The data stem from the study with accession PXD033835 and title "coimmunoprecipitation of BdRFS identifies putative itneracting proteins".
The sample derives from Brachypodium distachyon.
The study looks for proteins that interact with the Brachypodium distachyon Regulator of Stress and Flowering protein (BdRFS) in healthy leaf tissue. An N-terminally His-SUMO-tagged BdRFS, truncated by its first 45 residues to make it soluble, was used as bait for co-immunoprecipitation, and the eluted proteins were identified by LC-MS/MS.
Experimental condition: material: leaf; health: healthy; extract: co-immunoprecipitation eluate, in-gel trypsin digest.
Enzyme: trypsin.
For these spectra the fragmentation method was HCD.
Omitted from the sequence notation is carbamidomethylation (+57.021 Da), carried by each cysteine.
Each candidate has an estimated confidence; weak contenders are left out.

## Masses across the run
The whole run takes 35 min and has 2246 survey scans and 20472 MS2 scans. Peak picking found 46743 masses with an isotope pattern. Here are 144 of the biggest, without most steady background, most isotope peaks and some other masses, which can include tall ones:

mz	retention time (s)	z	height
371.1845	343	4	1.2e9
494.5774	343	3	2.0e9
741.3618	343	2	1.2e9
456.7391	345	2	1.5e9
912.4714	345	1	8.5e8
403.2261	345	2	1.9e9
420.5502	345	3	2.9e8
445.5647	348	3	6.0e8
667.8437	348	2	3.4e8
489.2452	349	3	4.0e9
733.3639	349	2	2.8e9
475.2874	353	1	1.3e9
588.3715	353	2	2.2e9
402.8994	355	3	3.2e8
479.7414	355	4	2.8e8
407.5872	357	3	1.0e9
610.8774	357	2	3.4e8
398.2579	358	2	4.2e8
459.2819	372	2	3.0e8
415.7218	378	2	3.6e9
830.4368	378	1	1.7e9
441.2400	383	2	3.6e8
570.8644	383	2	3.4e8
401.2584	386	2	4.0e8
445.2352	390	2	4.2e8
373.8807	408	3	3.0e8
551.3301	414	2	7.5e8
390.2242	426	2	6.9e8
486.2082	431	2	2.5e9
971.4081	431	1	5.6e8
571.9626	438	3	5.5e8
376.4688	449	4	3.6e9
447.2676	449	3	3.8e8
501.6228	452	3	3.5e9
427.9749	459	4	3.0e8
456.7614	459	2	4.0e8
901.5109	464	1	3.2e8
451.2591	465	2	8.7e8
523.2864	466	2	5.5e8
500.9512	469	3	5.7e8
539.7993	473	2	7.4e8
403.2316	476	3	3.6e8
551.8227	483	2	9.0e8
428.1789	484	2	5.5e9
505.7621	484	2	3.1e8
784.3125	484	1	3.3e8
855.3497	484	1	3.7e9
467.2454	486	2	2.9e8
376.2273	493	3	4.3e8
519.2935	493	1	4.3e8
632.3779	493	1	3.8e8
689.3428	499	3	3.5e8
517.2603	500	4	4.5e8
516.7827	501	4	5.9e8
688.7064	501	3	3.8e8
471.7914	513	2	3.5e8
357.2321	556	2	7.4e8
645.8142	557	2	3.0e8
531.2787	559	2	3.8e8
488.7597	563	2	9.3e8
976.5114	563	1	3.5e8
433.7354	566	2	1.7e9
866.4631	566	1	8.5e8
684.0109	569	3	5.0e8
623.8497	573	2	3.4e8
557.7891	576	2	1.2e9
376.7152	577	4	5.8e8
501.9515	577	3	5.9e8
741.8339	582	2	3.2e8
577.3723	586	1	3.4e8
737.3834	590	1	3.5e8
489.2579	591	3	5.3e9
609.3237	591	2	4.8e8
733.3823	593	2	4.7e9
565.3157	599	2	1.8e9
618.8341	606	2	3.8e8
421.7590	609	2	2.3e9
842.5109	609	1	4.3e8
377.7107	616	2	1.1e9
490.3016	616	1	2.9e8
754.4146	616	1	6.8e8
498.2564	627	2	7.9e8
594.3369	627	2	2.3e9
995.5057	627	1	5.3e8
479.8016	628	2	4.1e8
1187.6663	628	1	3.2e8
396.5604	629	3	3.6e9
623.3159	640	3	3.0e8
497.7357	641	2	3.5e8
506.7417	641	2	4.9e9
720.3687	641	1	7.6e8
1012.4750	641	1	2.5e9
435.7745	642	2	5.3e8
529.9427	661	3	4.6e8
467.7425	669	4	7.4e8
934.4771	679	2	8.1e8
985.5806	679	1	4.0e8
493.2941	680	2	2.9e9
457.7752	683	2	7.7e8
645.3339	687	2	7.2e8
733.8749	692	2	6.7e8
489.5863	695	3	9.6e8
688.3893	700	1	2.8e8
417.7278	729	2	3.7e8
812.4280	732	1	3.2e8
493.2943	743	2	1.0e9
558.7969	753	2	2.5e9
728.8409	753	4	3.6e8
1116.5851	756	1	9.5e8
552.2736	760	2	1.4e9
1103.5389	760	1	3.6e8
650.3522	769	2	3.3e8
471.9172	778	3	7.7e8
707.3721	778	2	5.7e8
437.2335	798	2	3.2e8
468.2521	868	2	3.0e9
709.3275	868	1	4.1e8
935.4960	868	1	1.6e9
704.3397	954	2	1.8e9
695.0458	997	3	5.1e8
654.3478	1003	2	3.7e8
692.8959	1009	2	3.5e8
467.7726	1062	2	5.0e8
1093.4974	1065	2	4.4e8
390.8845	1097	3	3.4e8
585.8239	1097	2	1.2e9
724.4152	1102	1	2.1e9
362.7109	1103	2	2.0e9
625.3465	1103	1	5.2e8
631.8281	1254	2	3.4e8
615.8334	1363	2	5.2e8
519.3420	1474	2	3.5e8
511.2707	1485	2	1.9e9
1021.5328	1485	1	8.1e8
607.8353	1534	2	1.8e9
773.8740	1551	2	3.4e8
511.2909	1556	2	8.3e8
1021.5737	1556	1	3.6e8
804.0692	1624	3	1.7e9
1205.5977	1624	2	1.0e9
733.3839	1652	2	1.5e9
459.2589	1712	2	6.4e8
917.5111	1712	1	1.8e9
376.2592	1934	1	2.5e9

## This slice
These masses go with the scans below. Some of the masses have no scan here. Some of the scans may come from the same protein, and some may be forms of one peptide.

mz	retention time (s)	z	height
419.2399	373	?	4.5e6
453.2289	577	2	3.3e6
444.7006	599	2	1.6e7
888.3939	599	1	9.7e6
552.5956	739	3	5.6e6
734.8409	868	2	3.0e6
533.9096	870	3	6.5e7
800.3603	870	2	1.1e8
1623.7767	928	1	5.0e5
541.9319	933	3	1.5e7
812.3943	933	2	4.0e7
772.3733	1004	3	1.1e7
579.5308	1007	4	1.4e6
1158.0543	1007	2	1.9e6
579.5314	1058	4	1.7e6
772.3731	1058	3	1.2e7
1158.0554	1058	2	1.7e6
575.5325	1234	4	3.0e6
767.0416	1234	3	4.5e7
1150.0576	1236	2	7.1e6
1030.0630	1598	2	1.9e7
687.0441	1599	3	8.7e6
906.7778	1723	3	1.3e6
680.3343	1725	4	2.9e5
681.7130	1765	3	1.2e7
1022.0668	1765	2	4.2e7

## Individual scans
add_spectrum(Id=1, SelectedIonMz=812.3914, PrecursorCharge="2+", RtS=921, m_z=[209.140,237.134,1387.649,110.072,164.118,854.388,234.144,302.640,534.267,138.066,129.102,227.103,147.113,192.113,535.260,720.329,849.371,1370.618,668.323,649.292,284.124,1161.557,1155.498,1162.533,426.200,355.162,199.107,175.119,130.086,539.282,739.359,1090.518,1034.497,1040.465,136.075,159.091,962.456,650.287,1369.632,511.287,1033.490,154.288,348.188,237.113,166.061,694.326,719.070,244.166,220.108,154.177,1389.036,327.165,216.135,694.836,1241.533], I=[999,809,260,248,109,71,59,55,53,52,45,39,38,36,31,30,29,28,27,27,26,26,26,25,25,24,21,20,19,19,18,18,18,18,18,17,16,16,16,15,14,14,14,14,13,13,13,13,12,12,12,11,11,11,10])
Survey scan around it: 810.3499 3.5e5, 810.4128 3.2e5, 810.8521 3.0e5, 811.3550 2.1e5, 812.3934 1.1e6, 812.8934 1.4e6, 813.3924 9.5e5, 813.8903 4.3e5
Top candidate: HVPEGAALEADWNSK [firm, 99%]
Protein: transketolase (LOC100837200, I1H1V5)
Fragment ions: 147.113: y1 | 234.144: y2 | 348.188: y3 | 534.267: y4 | 649.292: y5 | 720.329: y6 | 849.371: y7 | 962.456: y8 | 1033.490: y9 | 1161.557: y11 | 1387.649: y13 | 694.326: y13++ | 237.134: b2 | 1090.518: b11 | 129.102: y1-H2O | 130.086: y1-NH3 | 216.135: y2-H2O | 1369.632: y13-H2O | 1370.618: y13-NH3 | 209.140: a2 | 199.107: int(PE-CO) | 227.103: int(PE) | 284.124: int(PEG) | 355.162: int(PEGA) | 426.200: int(PEGAA) | 539.282: int(PEGAAL) | 110.072: Imm-H | 159.091: Imm-W | 1034.497: y9 iso1

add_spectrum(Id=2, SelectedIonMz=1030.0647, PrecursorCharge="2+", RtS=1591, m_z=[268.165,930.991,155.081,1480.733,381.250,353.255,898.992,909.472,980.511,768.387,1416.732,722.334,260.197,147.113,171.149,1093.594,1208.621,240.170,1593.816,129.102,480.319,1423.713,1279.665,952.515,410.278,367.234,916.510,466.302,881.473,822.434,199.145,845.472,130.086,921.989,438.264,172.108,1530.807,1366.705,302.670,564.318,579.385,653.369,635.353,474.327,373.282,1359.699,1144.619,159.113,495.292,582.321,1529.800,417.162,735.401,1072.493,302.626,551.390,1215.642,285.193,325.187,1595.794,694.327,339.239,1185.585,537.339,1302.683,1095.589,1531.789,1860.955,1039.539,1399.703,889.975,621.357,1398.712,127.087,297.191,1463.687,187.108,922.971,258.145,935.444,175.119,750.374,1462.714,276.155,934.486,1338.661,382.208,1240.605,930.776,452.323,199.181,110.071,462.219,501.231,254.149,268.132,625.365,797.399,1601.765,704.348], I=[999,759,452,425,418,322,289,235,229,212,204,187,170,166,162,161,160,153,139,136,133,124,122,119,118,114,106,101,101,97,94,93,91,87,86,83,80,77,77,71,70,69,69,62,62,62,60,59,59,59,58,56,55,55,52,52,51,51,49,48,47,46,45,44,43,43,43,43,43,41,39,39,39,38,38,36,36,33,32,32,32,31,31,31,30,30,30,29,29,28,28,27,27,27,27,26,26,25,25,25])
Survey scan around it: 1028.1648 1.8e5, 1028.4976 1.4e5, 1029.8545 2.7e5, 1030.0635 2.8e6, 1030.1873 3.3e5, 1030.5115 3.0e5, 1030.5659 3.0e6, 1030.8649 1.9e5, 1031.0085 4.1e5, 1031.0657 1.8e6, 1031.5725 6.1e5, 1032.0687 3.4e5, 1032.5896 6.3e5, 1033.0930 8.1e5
Top candidate: VVPGLLGGSADLASSNM(ox)TLLK [firm, 99%]
Protein: transketolase (LOC100837200, I1H1V5)
Fragment ions: 147.113: y1 | 260.197: y2 | 373.282: y3 | 474.327: y4 | 621.357: y5 | 735.401: y6 | 822.434: y7 | 909.472: y8 | 980.511: y9 | 1093.594: y10 | 1208.621: y11 | 1279.665: y12 | 1366.705: y13 | 1423.713: y14 | 1480.733: y15 | 1593.816: y16 | 1860.955: y19 | 930.991: y19++ | 199.145: b2 | 466.302: b5 | 579.385: b6 | 129.102: y1-H2O | 130.086: y1-NH3 | 845.472: y8-CH4SO | 916.510: y9-CH4SO | 1144.619: y11-CH4SO | 1302.683: y13-CH4SO | 1416.732: y15-CH4SO | 1462.714: y15-H2O | 1463.687: y15-NH3 | 898.992: y19-CH4SO++ | 921.989: y19-H2O++ | 171.149: a2 | 551.390: a6 | 254.149: int(VPG) | 268.165: int(PGL) | 367.234: int(VPGL) | 381.250: int(PGLL) | 495.292: int(PGLLGG)

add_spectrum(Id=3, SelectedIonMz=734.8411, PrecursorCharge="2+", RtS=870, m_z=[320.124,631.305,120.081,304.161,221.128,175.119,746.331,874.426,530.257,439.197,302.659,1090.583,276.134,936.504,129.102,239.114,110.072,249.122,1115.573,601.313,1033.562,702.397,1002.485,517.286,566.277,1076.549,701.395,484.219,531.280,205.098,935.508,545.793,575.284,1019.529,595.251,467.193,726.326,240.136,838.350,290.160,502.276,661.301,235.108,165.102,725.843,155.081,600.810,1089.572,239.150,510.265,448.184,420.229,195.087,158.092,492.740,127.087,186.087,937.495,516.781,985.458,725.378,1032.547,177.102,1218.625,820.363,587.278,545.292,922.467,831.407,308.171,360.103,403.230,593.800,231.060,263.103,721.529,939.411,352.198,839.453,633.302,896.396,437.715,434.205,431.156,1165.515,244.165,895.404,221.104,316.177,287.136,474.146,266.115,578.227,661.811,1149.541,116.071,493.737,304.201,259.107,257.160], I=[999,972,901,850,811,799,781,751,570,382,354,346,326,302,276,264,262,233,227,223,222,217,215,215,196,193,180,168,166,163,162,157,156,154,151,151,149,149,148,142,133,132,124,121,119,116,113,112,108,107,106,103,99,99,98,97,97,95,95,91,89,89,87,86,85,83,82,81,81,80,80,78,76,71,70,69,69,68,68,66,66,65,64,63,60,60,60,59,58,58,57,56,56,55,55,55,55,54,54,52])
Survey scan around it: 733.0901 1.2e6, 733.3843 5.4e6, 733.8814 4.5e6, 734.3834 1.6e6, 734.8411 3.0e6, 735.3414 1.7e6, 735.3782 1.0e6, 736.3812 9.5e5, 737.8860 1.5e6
Top candidate: FGDFQKDTPEER [firm, 99%]
Protein: transketolase (LOC100837200, I1H1V5)
Fragment ions: 175.119: y1 | 304.161: y2 | 530.257: y4 | 631.305: y5 | 746.331: y6 | 874.426: y7 | 437.715: y7++ | 1002.485: y8 | 575.284: y9++ | 661.301: y11++ | 205.098: b2 | 320.124: b3 | 467.193: b4 | 595.251: b5 | 1165.515: b10 | 158.092: y1-NH3 | 287.136: y2-NH3 | 985.458: y8-NH3 | 492.740: y8-H2O++ | 566.277: y9-H2O++ | 578.227: b5-NH3 | 820.363: b7-H2O | 177.102: a2 | 439.197: a4 | 726.326: precursor-NH3++ | 235.108: int(DF-CO) | 257.160: int(QK) | 263.103: int(DF) | 276.134: int(FQ) | 448.184: int(GDFQ) | 120.081: Imm-F

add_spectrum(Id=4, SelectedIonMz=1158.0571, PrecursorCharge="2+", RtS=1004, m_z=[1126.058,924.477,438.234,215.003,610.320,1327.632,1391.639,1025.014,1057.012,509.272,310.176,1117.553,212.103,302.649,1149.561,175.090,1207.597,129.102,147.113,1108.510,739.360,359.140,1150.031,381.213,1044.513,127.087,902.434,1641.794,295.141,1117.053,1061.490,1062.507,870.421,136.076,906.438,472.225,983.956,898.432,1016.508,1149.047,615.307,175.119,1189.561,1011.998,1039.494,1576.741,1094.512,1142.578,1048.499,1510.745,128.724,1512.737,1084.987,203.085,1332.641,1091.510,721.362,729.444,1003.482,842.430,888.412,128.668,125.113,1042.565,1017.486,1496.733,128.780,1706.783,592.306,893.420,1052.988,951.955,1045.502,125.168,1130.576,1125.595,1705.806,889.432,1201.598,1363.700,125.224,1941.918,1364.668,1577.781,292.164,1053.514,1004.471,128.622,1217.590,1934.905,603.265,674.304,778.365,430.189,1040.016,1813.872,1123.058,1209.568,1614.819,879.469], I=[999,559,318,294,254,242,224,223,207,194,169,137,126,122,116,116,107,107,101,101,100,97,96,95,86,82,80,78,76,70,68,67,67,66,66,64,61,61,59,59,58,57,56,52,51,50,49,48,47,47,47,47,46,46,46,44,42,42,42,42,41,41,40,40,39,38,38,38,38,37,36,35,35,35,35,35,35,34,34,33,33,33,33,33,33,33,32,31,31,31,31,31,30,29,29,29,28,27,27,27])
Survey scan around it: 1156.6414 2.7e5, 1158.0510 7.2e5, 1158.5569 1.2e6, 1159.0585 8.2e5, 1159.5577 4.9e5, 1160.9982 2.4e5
Top candidate: AMPNM(ox)LMFRPADGKETAGAYK [good, 95%]
Protein: transketolase (LOC100837200, I1H1V5)
Fragment ions: 147.113: y1 | 310.176: y2 | 381.213: y3 | 438.234: y4 | 509.272: y5 | 610.320: y6 | 739.360: y7 | 924.477: y9 | 1039.494: y10 | 1207.597: y12 | 1363.700: y13 | 1510.745: y14 | 1641.794: y15 | 1057.012: y19++ | 203.085: b2 | 674.304: b6 | 1108.510: b9 | 1391.639: b12 | 1576.741: b14 | 1705.806: b15 | 1934.905: b18 | 1084.987: b20++ | 129.102: y1-H2O | 292.164: y2-H2O | 592.306: y6-H2O | 1025.014: y19-CH4SO++ | 1048.499: y19-NH3++ | 888.412: b8-CH4SO | 1044.513: b9-CH4SO | 1327.632: b12-CH4SO | 1512.737: b14-CH4SO | 1813.872: b17-CH4SO | 1941.918: b19-CH4SO | 175.090: a2 | 1126.058: precursor-CH4SO++ | 1149.047: precursor-H2O++ | 359.140: int(PNM(ox)) | 472.225: int(PNM(ox)L) | 603.265: int(PNM(ox)LM) | 136.076: Imm-Y

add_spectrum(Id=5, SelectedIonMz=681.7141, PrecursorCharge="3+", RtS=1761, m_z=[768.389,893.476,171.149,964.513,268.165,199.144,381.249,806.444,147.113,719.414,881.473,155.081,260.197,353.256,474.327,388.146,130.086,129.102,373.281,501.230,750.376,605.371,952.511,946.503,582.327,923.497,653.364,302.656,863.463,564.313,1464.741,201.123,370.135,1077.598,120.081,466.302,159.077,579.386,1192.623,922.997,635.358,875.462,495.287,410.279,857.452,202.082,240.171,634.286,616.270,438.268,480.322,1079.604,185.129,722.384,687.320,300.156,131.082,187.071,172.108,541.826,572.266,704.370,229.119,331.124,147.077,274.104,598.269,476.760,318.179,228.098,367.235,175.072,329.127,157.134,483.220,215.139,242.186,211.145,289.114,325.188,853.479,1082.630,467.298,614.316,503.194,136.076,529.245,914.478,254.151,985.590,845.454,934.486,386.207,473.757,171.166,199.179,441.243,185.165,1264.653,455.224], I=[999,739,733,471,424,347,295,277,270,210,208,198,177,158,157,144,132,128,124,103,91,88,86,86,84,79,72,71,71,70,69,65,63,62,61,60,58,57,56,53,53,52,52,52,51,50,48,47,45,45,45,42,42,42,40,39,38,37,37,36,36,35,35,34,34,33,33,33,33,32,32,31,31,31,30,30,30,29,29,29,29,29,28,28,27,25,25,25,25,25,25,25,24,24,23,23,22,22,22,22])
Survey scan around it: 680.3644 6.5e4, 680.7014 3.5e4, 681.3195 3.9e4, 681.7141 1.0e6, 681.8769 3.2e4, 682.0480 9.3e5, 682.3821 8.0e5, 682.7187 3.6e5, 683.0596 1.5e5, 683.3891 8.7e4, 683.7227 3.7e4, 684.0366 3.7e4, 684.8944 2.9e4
Against scan 2, the neutral mass is about 15.99 Da lighter. Recurring here: scan 2's b2, b5, b6, y1, y2, y3 and y4. Shifted by that mass: that scan's y5 to 605.371, y6 to 719.414, y7 to 806.444, y8 to 893.476, y9 to 964.513.
Top candidate: VVPGLLGGSADLASSNMTLLK [firm, 99%]
Protein: transketolase (LOC100837200, I1H1V5)
Fragment ions: 147.113: y1 | 260.197: y2 | 373.281: y3 | 474.327: y4 | 605.371: y5 | 719.414: y6 | 806.444: y7 | 893.476: y8 | 964.513: y9 | 1077.598: y10 | 1192.623: y11 | 1464.741: y15 | 922.997: y19++ | 199.144: b2 | 466.302: b5 | 579.386: b6 | 1079.604: b12 | 129.102: y1-H2O | 130.086: y1-NH3 | 242.186: y2-H2O | 875.462: y8-H2O | 946.503: y9-H2O | 473.757: y9-H2O++ | 914.478: y19-NH3++ | 171.149: a2 | 131.082: int(SA-CO) | 147.077: int(SS-CO) | 155.081: int(PG) | 157.134: int(LA-CO) | 159.077: int(SA) | 175.072: int(SS) | 185.129: int(LA) | 187.071: int(AD) | 201.123: int(DL-CO) | 202.082: int(SN) | 215.139: int(TL) | 229.119: int(DL) | 254.151: int(VPG) | 268.165: int(PGL) | 274.104: int(SAD) | 289.114: int(SSN) | 300.156: int(ADL) | 331.124: int(GSAD) | 367.235: int(VPGL) | 381.249: int(PGLL) | 438.268: int(PGLLG) | 923.497: y19++ iso1

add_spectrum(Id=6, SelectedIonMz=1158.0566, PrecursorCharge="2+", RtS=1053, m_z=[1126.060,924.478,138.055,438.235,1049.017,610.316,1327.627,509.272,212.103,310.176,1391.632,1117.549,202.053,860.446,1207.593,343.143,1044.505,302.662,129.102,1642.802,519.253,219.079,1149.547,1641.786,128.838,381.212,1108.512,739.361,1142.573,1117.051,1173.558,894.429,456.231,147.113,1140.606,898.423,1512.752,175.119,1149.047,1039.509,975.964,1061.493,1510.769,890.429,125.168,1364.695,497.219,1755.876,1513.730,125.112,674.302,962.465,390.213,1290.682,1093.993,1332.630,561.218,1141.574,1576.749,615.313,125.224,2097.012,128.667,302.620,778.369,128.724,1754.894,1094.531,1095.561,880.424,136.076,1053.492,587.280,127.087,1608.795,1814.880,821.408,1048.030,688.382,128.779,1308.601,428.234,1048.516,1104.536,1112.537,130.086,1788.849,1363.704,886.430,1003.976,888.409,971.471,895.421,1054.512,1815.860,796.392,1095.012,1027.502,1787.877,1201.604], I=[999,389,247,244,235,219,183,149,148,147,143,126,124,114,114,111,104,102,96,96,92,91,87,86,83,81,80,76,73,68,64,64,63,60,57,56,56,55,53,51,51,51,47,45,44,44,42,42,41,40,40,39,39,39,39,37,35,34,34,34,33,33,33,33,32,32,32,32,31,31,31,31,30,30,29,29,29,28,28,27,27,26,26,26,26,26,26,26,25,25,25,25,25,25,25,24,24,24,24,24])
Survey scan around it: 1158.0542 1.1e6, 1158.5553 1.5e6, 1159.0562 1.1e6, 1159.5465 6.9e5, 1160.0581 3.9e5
Same precursor as scan 4. A modification may sit on another residue here, which would move the fragments between the two sites. Recurring here: that scan's y6, y7, y9, y10, y12, y13, y14 and y15.
Top candidate: AM(ox)PNMLMFRPADGKETAGAYK [firm, 99%]
Protein: transketolase (LOC100837200, I1H1V5)
Fragment ions: 147.113: y1 | 310.176: y2 | 381.212: y3 | 438.235: y4 | 509.272: y5 | 610.316: y6 | 739.361: y7 | 924.478: y9 | 1039.509: y10 | 1207.593: y12 | 1363.704: y13 | 1510.769: y14 | 1641.786: y15 | 821.408: y15++ | 1754.894: y16 | 2097.012: y19 | 1049.017: y19++ | 219.079: b2 | 561.218: b5 | 674.302: b6 | 1108.512: b9 | 1391.632: b12 | 1576.749: b14 | 129.102: y1-H2O | 130.086: y1-NH3 | 497.219: b5-CH4SO | 888.409: b8-CH4SO | 1327.627: b12-CH4SO | 1512.752: b14-CH4SO | 1788.849: b16-H2O | 895.421: b16-NH3++ | 1126.060: precursor-CH4SO++ | 1149.047: precursor-H2O++ | 1149.547: precursor-NH3++ | 343.143: int(PNM) | 456.231: int(PNML) | 136.076: Imm-Y | 1642.802: y15 iso1

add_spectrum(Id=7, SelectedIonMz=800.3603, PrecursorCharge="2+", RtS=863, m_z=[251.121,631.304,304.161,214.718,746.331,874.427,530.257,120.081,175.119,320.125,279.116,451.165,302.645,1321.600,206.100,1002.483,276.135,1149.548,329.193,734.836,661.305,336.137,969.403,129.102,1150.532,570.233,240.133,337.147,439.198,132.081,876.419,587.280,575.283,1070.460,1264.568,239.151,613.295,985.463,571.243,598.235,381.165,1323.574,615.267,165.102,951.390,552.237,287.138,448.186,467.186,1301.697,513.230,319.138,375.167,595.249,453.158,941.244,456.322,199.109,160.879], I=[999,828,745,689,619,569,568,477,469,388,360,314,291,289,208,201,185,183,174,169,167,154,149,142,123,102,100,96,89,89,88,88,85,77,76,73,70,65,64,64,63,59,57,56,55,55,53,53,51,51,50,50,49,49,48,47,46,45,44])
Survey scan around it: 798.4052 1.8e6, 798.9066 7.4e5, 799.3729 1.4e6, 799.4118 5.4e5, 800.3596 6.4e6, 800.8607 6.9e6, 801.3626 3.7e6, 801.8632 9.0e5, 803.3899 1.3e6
Relative to scan 3, the neutral mass is about 131.04 Da heavier. The two peak together, so the shorter may have broken off the longer in the ion source. Recurring here: that scan's y2, y4, y5, y6, y7, y8, y9++ and y11++. Moved by the same mass: scan 3's b2 to 336.137 (b3 here), b3 to 451.165 (b4 here), b4 to 598.235 (b5 here).
Top candidate: MFGDFQKDTPEER [firm, 99%]
Protein: transketolase (LOC100837200, I1H1V5)
Fragment ions: 175.119: y1 | 304.161: y2 | 530.257: y4 | 631.304: y5 | 746.331: y6 | 874.427: y7 | 1002.483: y8 | 1149.548: y9 | 575.283: y9++ | 1321.600: y11 | 661.305: y11++ | 734.836: y12++ | 279.116: b2 | 336.137: b3 | 451.165: b4 | 598.235: b5 | 1070.460: b9 | 287.138: y2-NH3 | 513.230: y4-NH3 | 613.295: y5-H2O | 985.463: y8-NH3 | 251.121: a2 | 199.109: int(TP) | 276.135: int(FQ) | 320.125: int(FGD) | 120.081: Imm-F

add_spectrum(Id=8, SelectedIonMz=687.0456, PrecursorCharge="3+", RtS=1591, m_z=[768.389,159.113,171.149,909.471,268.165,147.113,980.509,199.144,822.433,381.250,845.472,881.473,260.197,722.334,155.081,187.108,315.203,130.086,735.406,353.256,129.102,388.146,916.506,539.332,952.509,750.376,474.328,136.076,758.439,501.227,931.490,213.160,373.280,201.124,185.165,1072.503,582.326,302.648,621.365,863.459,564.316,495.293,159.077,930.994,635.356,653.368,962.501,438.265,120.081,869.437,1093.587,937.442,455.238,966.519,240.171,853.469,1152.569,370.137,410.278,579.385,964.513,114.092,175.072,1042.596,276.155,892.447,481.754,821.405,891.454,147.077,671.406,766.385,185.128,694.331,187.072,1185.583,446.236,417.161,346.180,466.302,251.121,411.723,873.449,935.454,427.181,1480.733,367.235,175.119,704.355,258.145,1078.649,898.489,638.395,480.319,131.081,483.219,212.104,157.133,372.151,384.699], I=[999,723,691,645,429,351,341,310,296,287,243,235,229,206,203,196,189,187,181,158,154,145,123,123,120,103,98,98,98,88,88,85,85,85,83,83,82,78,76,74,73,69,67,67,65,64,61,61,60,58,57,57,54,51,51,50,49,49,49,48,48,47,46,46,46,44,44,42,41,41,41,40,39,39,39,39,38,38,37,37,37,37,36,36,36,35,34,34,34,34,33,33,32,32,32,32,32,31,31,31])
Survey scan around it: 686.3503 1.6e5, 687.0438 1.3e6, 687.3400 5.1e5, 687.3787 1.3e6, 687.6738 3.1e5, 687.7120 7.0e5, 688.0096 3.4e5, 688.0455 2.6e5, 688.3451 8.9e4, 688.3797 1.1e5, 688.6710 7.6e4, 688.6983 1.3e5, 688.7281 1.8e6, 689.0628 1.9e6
The same neutral mass as scan 2, in a different charge state and at about the same time. Shared peaks include that scan's y5, y6, y7, y8, y9, y10, y15 and y19++.
Top candidate: VVPGLLGGSADLASSNM(ox)TLLK [firm, 99%]
Protein: transketolase (LOC100837200, I1H1V5)
Fragment ions: 147.113: y1 | 260.197: y2 | 373.280: y3 | 474.328: y4 | 621.365: y5 | 735.406: y6 | 822.433: y7 | 411.723: y7++ | 909.471: y8 | 455.238: y8++ | 980.509: y9 | 1093.587: y10 | 1480.733: y15 | 930.994: y19++ | 199.144: b2 | 466.302: b5 | 579.385: b6 | 966.519: b11 | 129.102: y1-H2O | 130.086: y1-NH3 | 671.406: y6-CH4SO | 758.439: y7-CH4SO | 845.472: y8-CH4SO | 891.454: y8-H2O | 892.447: y8-NH3 | 446.236: y8-H2O++ | 916.506: y9-CH4SO | 962.501: y9-H2O | 481.754: y9-H2O++ | 171.149: a2 | 268.165: int(PGL) | 367.235: int(VPGL) | 381.250: int(PGLL) | 495.293: int(PGLLGG) | 931.490: y19++ iso1

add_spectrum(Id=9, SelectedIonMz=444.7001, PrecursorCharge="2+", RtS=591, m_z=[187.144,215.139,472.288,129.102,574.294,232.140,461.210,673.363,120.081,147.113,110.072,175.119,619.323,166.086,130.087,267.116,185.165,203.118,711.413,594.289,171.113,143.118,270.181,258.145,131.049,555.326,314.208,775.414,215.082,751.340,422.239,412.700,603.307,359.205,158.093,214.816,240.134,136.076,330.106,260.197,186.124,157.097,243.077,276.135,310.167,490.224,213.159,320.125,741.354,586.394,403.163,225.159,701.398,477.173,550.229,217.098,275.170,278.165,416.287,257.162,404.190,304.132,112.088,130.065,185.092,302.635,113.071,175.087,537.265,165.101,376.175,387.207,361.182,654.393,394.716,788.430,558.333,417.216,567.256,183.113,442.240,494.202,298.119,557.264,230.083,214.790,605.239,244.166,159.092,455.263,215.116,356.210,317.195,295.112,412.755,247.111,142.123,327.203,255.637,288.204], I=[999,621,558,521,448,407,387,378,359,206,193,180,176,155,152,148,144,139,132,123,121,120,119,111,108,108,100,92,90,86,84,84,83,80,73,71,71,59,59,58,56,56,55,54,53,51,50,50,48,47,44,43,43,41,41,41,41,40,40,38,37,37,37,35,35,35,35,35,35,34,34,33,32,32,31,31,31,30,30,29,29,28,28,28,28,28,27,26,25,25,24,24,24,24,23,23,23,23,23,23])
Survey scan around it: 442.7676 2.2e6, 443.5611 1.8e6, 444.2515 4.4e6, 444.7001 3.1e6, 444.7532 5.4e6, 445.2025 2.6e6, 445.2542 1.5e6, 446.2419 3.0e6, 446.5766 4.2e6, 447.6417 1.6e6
Top candidate: M(ox)FGDFQK [good, 90%]
Protein: transketolase (LOC100837200, I1H1V5)
Fragment ions: 147.113: y1 | 275.170: y2 | 422.239: y3 | 537.265: y4 | 594.289: y5 | 741.354: y6 | 295.112: b2 | 129.102: y1-H2O | 130.087: y1-NH3 | 257.162: y2-H2O | 258.145: y2-NH3 | 403.163: b4-CH4SO | 550.229: b5-CH4SO | 267.116: a2 | 412.700: precursor-CH4SO++ | 120.081: Imm-F

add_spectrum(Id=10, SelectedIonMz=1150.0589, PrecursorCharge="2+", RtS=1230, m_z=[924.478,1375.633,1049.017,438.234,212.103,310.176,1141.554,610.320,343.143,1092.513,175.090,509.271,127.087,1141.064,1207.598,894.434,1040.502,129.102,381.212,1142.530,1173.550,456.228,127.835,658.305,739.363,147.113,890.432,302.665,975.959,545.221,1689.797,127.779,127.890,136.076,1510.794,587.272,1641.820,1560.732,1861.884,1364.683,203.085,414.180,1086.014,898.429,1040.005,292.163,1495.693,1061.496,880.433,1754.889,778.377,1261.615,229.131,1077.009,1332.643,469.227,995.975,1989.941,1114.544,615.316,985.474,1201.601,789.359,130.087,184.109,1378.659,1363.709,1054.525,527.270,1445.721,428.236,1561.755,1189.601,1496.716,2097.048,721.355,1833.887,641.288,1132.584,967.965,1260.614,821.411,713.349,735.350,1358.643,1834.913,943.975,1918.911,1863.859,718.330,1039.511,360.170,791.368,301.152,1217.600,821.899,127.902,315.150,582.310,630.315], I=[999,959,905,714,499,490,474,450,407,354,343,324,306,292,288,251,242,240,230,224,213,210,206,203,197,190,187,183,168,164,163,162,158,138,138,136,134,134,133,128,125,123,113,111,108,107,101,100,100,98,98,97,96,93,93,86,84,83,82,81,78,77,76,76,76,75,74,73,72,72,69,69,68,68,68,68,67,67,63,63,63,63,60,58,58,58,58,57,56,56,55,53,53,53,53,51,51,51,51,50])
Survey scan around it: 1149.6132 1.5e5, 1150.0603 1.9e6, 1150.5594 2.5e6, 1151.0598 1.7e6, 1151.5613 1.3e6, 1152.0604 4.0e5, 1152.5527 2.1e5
Relative to scan 6, this peptide measures about 16.00 Da lighter. The peaks in common include that scan's y10, y12, y13, y15, y15++, y16, y19 and y19++. Shifted by that mass: that scan's b2 to 203.085, b5 to 545.221, b6 to 658.305, b9 to 1092.513, b12 to 1375.633.
Top candidate: AMPNMLMFRPADGKETAGAYK [firm, 99%]
Protein: transketolase (LOC100837200, I1H1V5)
Fragment ions: 147.113: y1 | 310.176: y2 | 381.212: y3 | 438.234: y4 | 509.271: y5 | 610.320: y6 | 739.363: y7 | 924.478: y9 | 1039.511: y10 | 1207.598: y12 | 1363.709: y13 | 1641.820: y15 | 821.411: y15++ | 1754.889: y16 | 2097.048: y19 | 1049.017: y19++ | 1114.544: y20++ | 203.085: b2 | 414.180: b4 | 545.221: b5 | 658.305: b6 | 789.359: b7 | 1092.513: b9 | 1260.614: b11 | 1375.633: b12 | 1560.732: b14 | 1689.797: b15 | 1861.884: b17 | 1918.911: b18 | 1989.941: b19 | 1077.009: b20++ | 129.102: y1-H2O | 130.087: y1-NH3 | 292.163: y2-H2O | 721.355: y7-H2O | 1189.601: y12-H2O | 1040.005: y19-H2O++ | 1040.502: y19-NH3++ | 641.288: b6-NH3 | 175.090: a2 | 630.315: a6 | 1833.887: a17 | 1141.064: precursor-H2O++ | 1141.554: precursor-NH3++ | 184.109: int(PN-CO) | 212.103: int(PN) | 301.152: int(DGK) | 343.143: int(MPN) | 456.228: int(PNML) | 587.272: int(PNMLM) | 136.076: Imm-Y | 1261.615: b11 iso1

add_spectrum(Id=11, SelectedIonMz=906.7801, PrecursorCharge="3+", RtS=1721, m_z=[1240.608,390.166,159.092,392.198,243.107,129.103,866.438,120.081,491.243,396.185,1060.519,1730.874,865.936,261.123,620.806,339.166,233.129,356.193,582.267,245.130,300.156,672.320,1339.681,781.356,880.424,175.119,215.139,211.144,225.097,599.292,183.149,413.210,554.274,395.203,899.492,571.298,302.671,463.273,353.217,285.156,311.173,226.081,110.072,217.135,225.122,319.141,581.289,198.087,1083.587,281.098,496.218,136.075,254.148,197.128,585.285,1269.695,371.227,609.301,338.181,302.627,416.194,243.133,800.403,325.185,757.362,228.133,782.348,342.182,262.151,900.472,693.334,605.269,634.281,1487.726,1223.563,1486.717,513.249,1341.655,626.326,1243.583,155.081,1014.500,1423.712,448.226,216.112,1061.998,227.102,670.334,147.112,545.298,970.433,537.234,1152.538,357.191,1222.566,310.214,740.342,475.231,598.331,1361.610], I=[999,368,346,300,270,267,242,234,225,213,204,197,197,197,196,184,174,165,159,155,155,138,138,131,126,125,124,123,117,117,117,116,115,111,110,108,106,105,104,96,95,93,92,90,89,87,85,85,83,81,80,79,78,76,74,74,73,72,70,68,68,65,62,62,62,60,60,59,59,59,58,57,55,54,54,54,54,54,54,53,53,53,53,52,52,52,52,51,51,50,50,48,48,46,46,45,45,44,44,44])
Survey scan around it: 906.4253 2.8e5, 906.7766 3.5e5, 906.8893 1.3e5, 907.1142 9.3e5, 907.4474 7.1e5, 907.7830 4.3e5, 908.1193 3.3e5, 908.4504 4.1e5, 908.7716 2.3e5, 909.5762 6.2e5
Top candidate: QNLGWPYEPFFVPEDVKSHWSR [firm, 99%]
Protein: transketolase (LOC100837200, I1H1V5)
Fragment ions: 175.119: y1 | 262.151: y2 | 448.226: y3 | 585.285: y4 | 672.320: y5 | 800.403: y6 | 899.492: y7 | 1014.500: y8 | 1240.608: y10 | 620.806: y10++ | 1339.681: y11 | 670.334: y11++ | 1486.717: y12 | 1730.874: y14 | 865.936: y14++ | 1060.519: y17++ | 243.107: b2 | 356.193: b3 | 413.210: b4 | 599.292: b5 | 392.198: y6-NH3++ | 1223.563: y10-NH3 | 225.097: b2-H2O | 226.081: b2-NH3 | 338.181: b3-H2O | 339.166: b3-NH3 | 395.203: b4-H2O | 396.185: b4-NH3 | 581.289: b5-H2O | 582.267: b5-NH3 | 970.433: b8-H2O | 1361.610: b11-H2O | 571.298: a5 | 197.128: int(VP) | 217.135: int(PF-CO) | 227.102: int(EP) | 228.133: int(NL) | 233.129: int(PY-CO) | 245.130: int(PF) | 261.123: int(PY) | 285.156: int(NLG) | 357.191: int(LGW) | 390.166: int(PYE) | 537.234: int(YEPF) | 781.356: int(PYEPFF) | 110.072: Imm-H | 120.081: Imm-F | 136.075: Imm-Y | 159.092: Imm-W | 866.438: y14++ iso1 | 1487.726: y12 iso1

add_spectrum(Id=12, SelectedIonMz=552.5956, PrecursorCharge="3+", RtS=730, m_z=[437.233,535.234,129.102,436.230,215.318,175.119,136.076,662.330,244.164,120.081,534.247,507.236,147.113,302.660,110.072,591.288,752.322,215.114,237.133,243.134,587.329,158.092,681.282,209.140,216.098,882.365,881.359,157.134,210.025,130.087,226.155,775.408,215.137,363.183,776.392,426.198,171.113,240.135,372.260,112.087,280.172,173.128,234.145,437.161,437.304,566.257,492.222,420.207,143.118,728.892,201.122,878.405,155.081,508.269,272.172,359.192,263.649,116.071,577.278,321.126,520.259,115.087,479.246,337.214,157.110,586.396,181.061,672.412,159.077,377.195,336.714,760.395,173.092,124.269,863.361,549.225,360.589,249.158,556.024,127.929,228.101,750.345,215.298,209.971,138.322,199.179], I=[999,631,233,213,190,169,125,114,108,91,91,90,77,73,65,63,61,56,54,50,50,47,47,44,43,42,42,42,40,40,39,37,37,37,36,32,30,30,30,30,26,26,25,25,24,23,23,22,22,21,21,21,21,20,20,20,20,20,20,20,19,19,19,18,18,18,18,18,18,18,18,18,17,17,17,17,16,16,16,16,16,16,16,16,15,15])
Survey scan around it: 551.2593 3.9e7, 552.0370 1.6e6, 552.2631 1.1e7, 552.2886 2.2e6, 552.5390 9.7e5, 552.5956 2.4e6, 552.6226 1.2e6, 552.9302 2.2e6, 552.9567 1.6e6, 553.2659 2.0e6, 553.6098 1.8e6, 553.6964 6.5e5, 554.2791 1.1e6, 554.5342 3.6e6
Top candidate: HVPEGAALEADW(diox)NSK [tentative, 40%]
Protein: transketolase (LOC100837200, I1H1V5), if the peptide is right
Fragment ions: 147.113: y1 | 234.145: y2 | 566.257: y4 | 681.282: y5 | 752.322: y6 | 881.359: y7 | 237.133: b2 | 520.259: b5 | 591.288: b6 | 662.330: b7 | 775.408: b8 | 129.102: y1-H2O | 130.087: y1-NH3 | 549.225: y4-NH3 | 863.361: y7-H2O | 479.246: b10-H2O++ | 209.140: a2 | 110.072: Imm-H | 882.365: y7 iso1

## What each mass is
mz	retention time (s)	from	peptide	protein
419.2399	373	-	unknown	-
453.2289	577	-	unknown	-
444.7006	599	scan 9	M(ox)FGDFQK	transketolase (I1H1V5)
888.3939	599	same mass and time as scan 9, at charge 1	M(ox)FGDFQK	transketolase (I1H1V5)
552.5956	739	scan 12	HVPEGAALEADW(diox)NSK (only a guess)	transketolase (I1H1V5), if the peptide is right
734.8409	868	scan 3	FGDFQKDTPEER	transketolase (I1H1V5)
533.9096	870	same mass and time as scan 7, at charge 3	MFGDFQKDTPEER	transketolase (I1H1V5)
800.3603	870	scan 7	MFGDFQKDTPEER	transketolase (I1H1V5)
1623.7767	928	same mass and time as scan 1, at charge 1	HVPEGAALEADWNSK	transketolase (I1H1V5)
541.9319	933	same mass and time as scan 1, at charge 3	HVPEGAALEADWNSK	transketolase (I1H1V5)
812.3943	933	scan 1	HVPEGAALEADWNSK	transketolase (I1H1V5)
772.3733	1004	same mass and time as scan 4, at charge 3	AMPNM(ox)LMFRPADGKETAGAYK	transketolase (I1H1V5)
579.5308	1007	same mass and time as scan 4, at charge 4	AMPNM(ox)LMFRPADGKETAGAYK	transketolase (I1H1V5)
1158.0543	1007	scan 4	AMPNM(ox)LMFRPADGKETAGAYK	transketolase (I1H1V5)
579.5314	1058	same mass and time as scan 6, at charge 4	AM(ox)PNMLMFRPADGKETAGAYK	transketolase (I1H1V5)
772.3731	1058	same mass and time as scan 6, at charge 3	AM(ox)PNMLMFRPADGKETAGAYK	transketolase (I1H1V5)
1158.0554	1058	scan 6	AM(ox)PNMLMFRPADGKETAGAYK	transketolase (I1H1V5)
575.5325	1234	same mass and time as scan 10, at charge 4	AMPNMLMFRPADGKETAGAYK	transketolase (I1H1V5)
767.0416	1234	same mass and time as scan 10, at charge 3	AMPNMLMFRPADGKETAGAYK	transketolase (I1H1V5)
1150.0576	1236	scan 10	AMPNMLMFRPADGKETAGAYK	transketolase (I1H1V5)
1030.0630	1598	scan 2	VVPGLLGGSADLASSNM(ox)TLLK	transketolase (I1H1V5)
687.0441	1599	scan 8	VVPGLLGGSADLASSNM(ox)TLLK	transketolase (I1H1V5)
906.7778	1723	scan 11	QNLGWPYEPFFVPEDVKSHWSR	transketolase (I1H1V5)
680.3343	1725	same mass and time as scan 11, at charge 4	QNLGWPYEPFFVPEDVKSHWSR	transketolase (I1H1V5)
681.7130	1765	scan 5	VVPGLLGGSADLASSNMTLLK	transketolase (I1H1V5)
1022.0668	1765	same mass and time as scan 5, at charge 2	VVPGLLGGSADLASSNMTLLK	transketolase (I1H1V5)

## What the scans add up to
- Scans 1, 2, 3, 4, 5, 6, 7, 8, 9, 10 and 11: 7 peptides of transketolase (LOC100837200, I1H1V5). These scans cover residues 355-391, 448-481 and 563-583 of its 741 residues. Scan 12 may belong here too.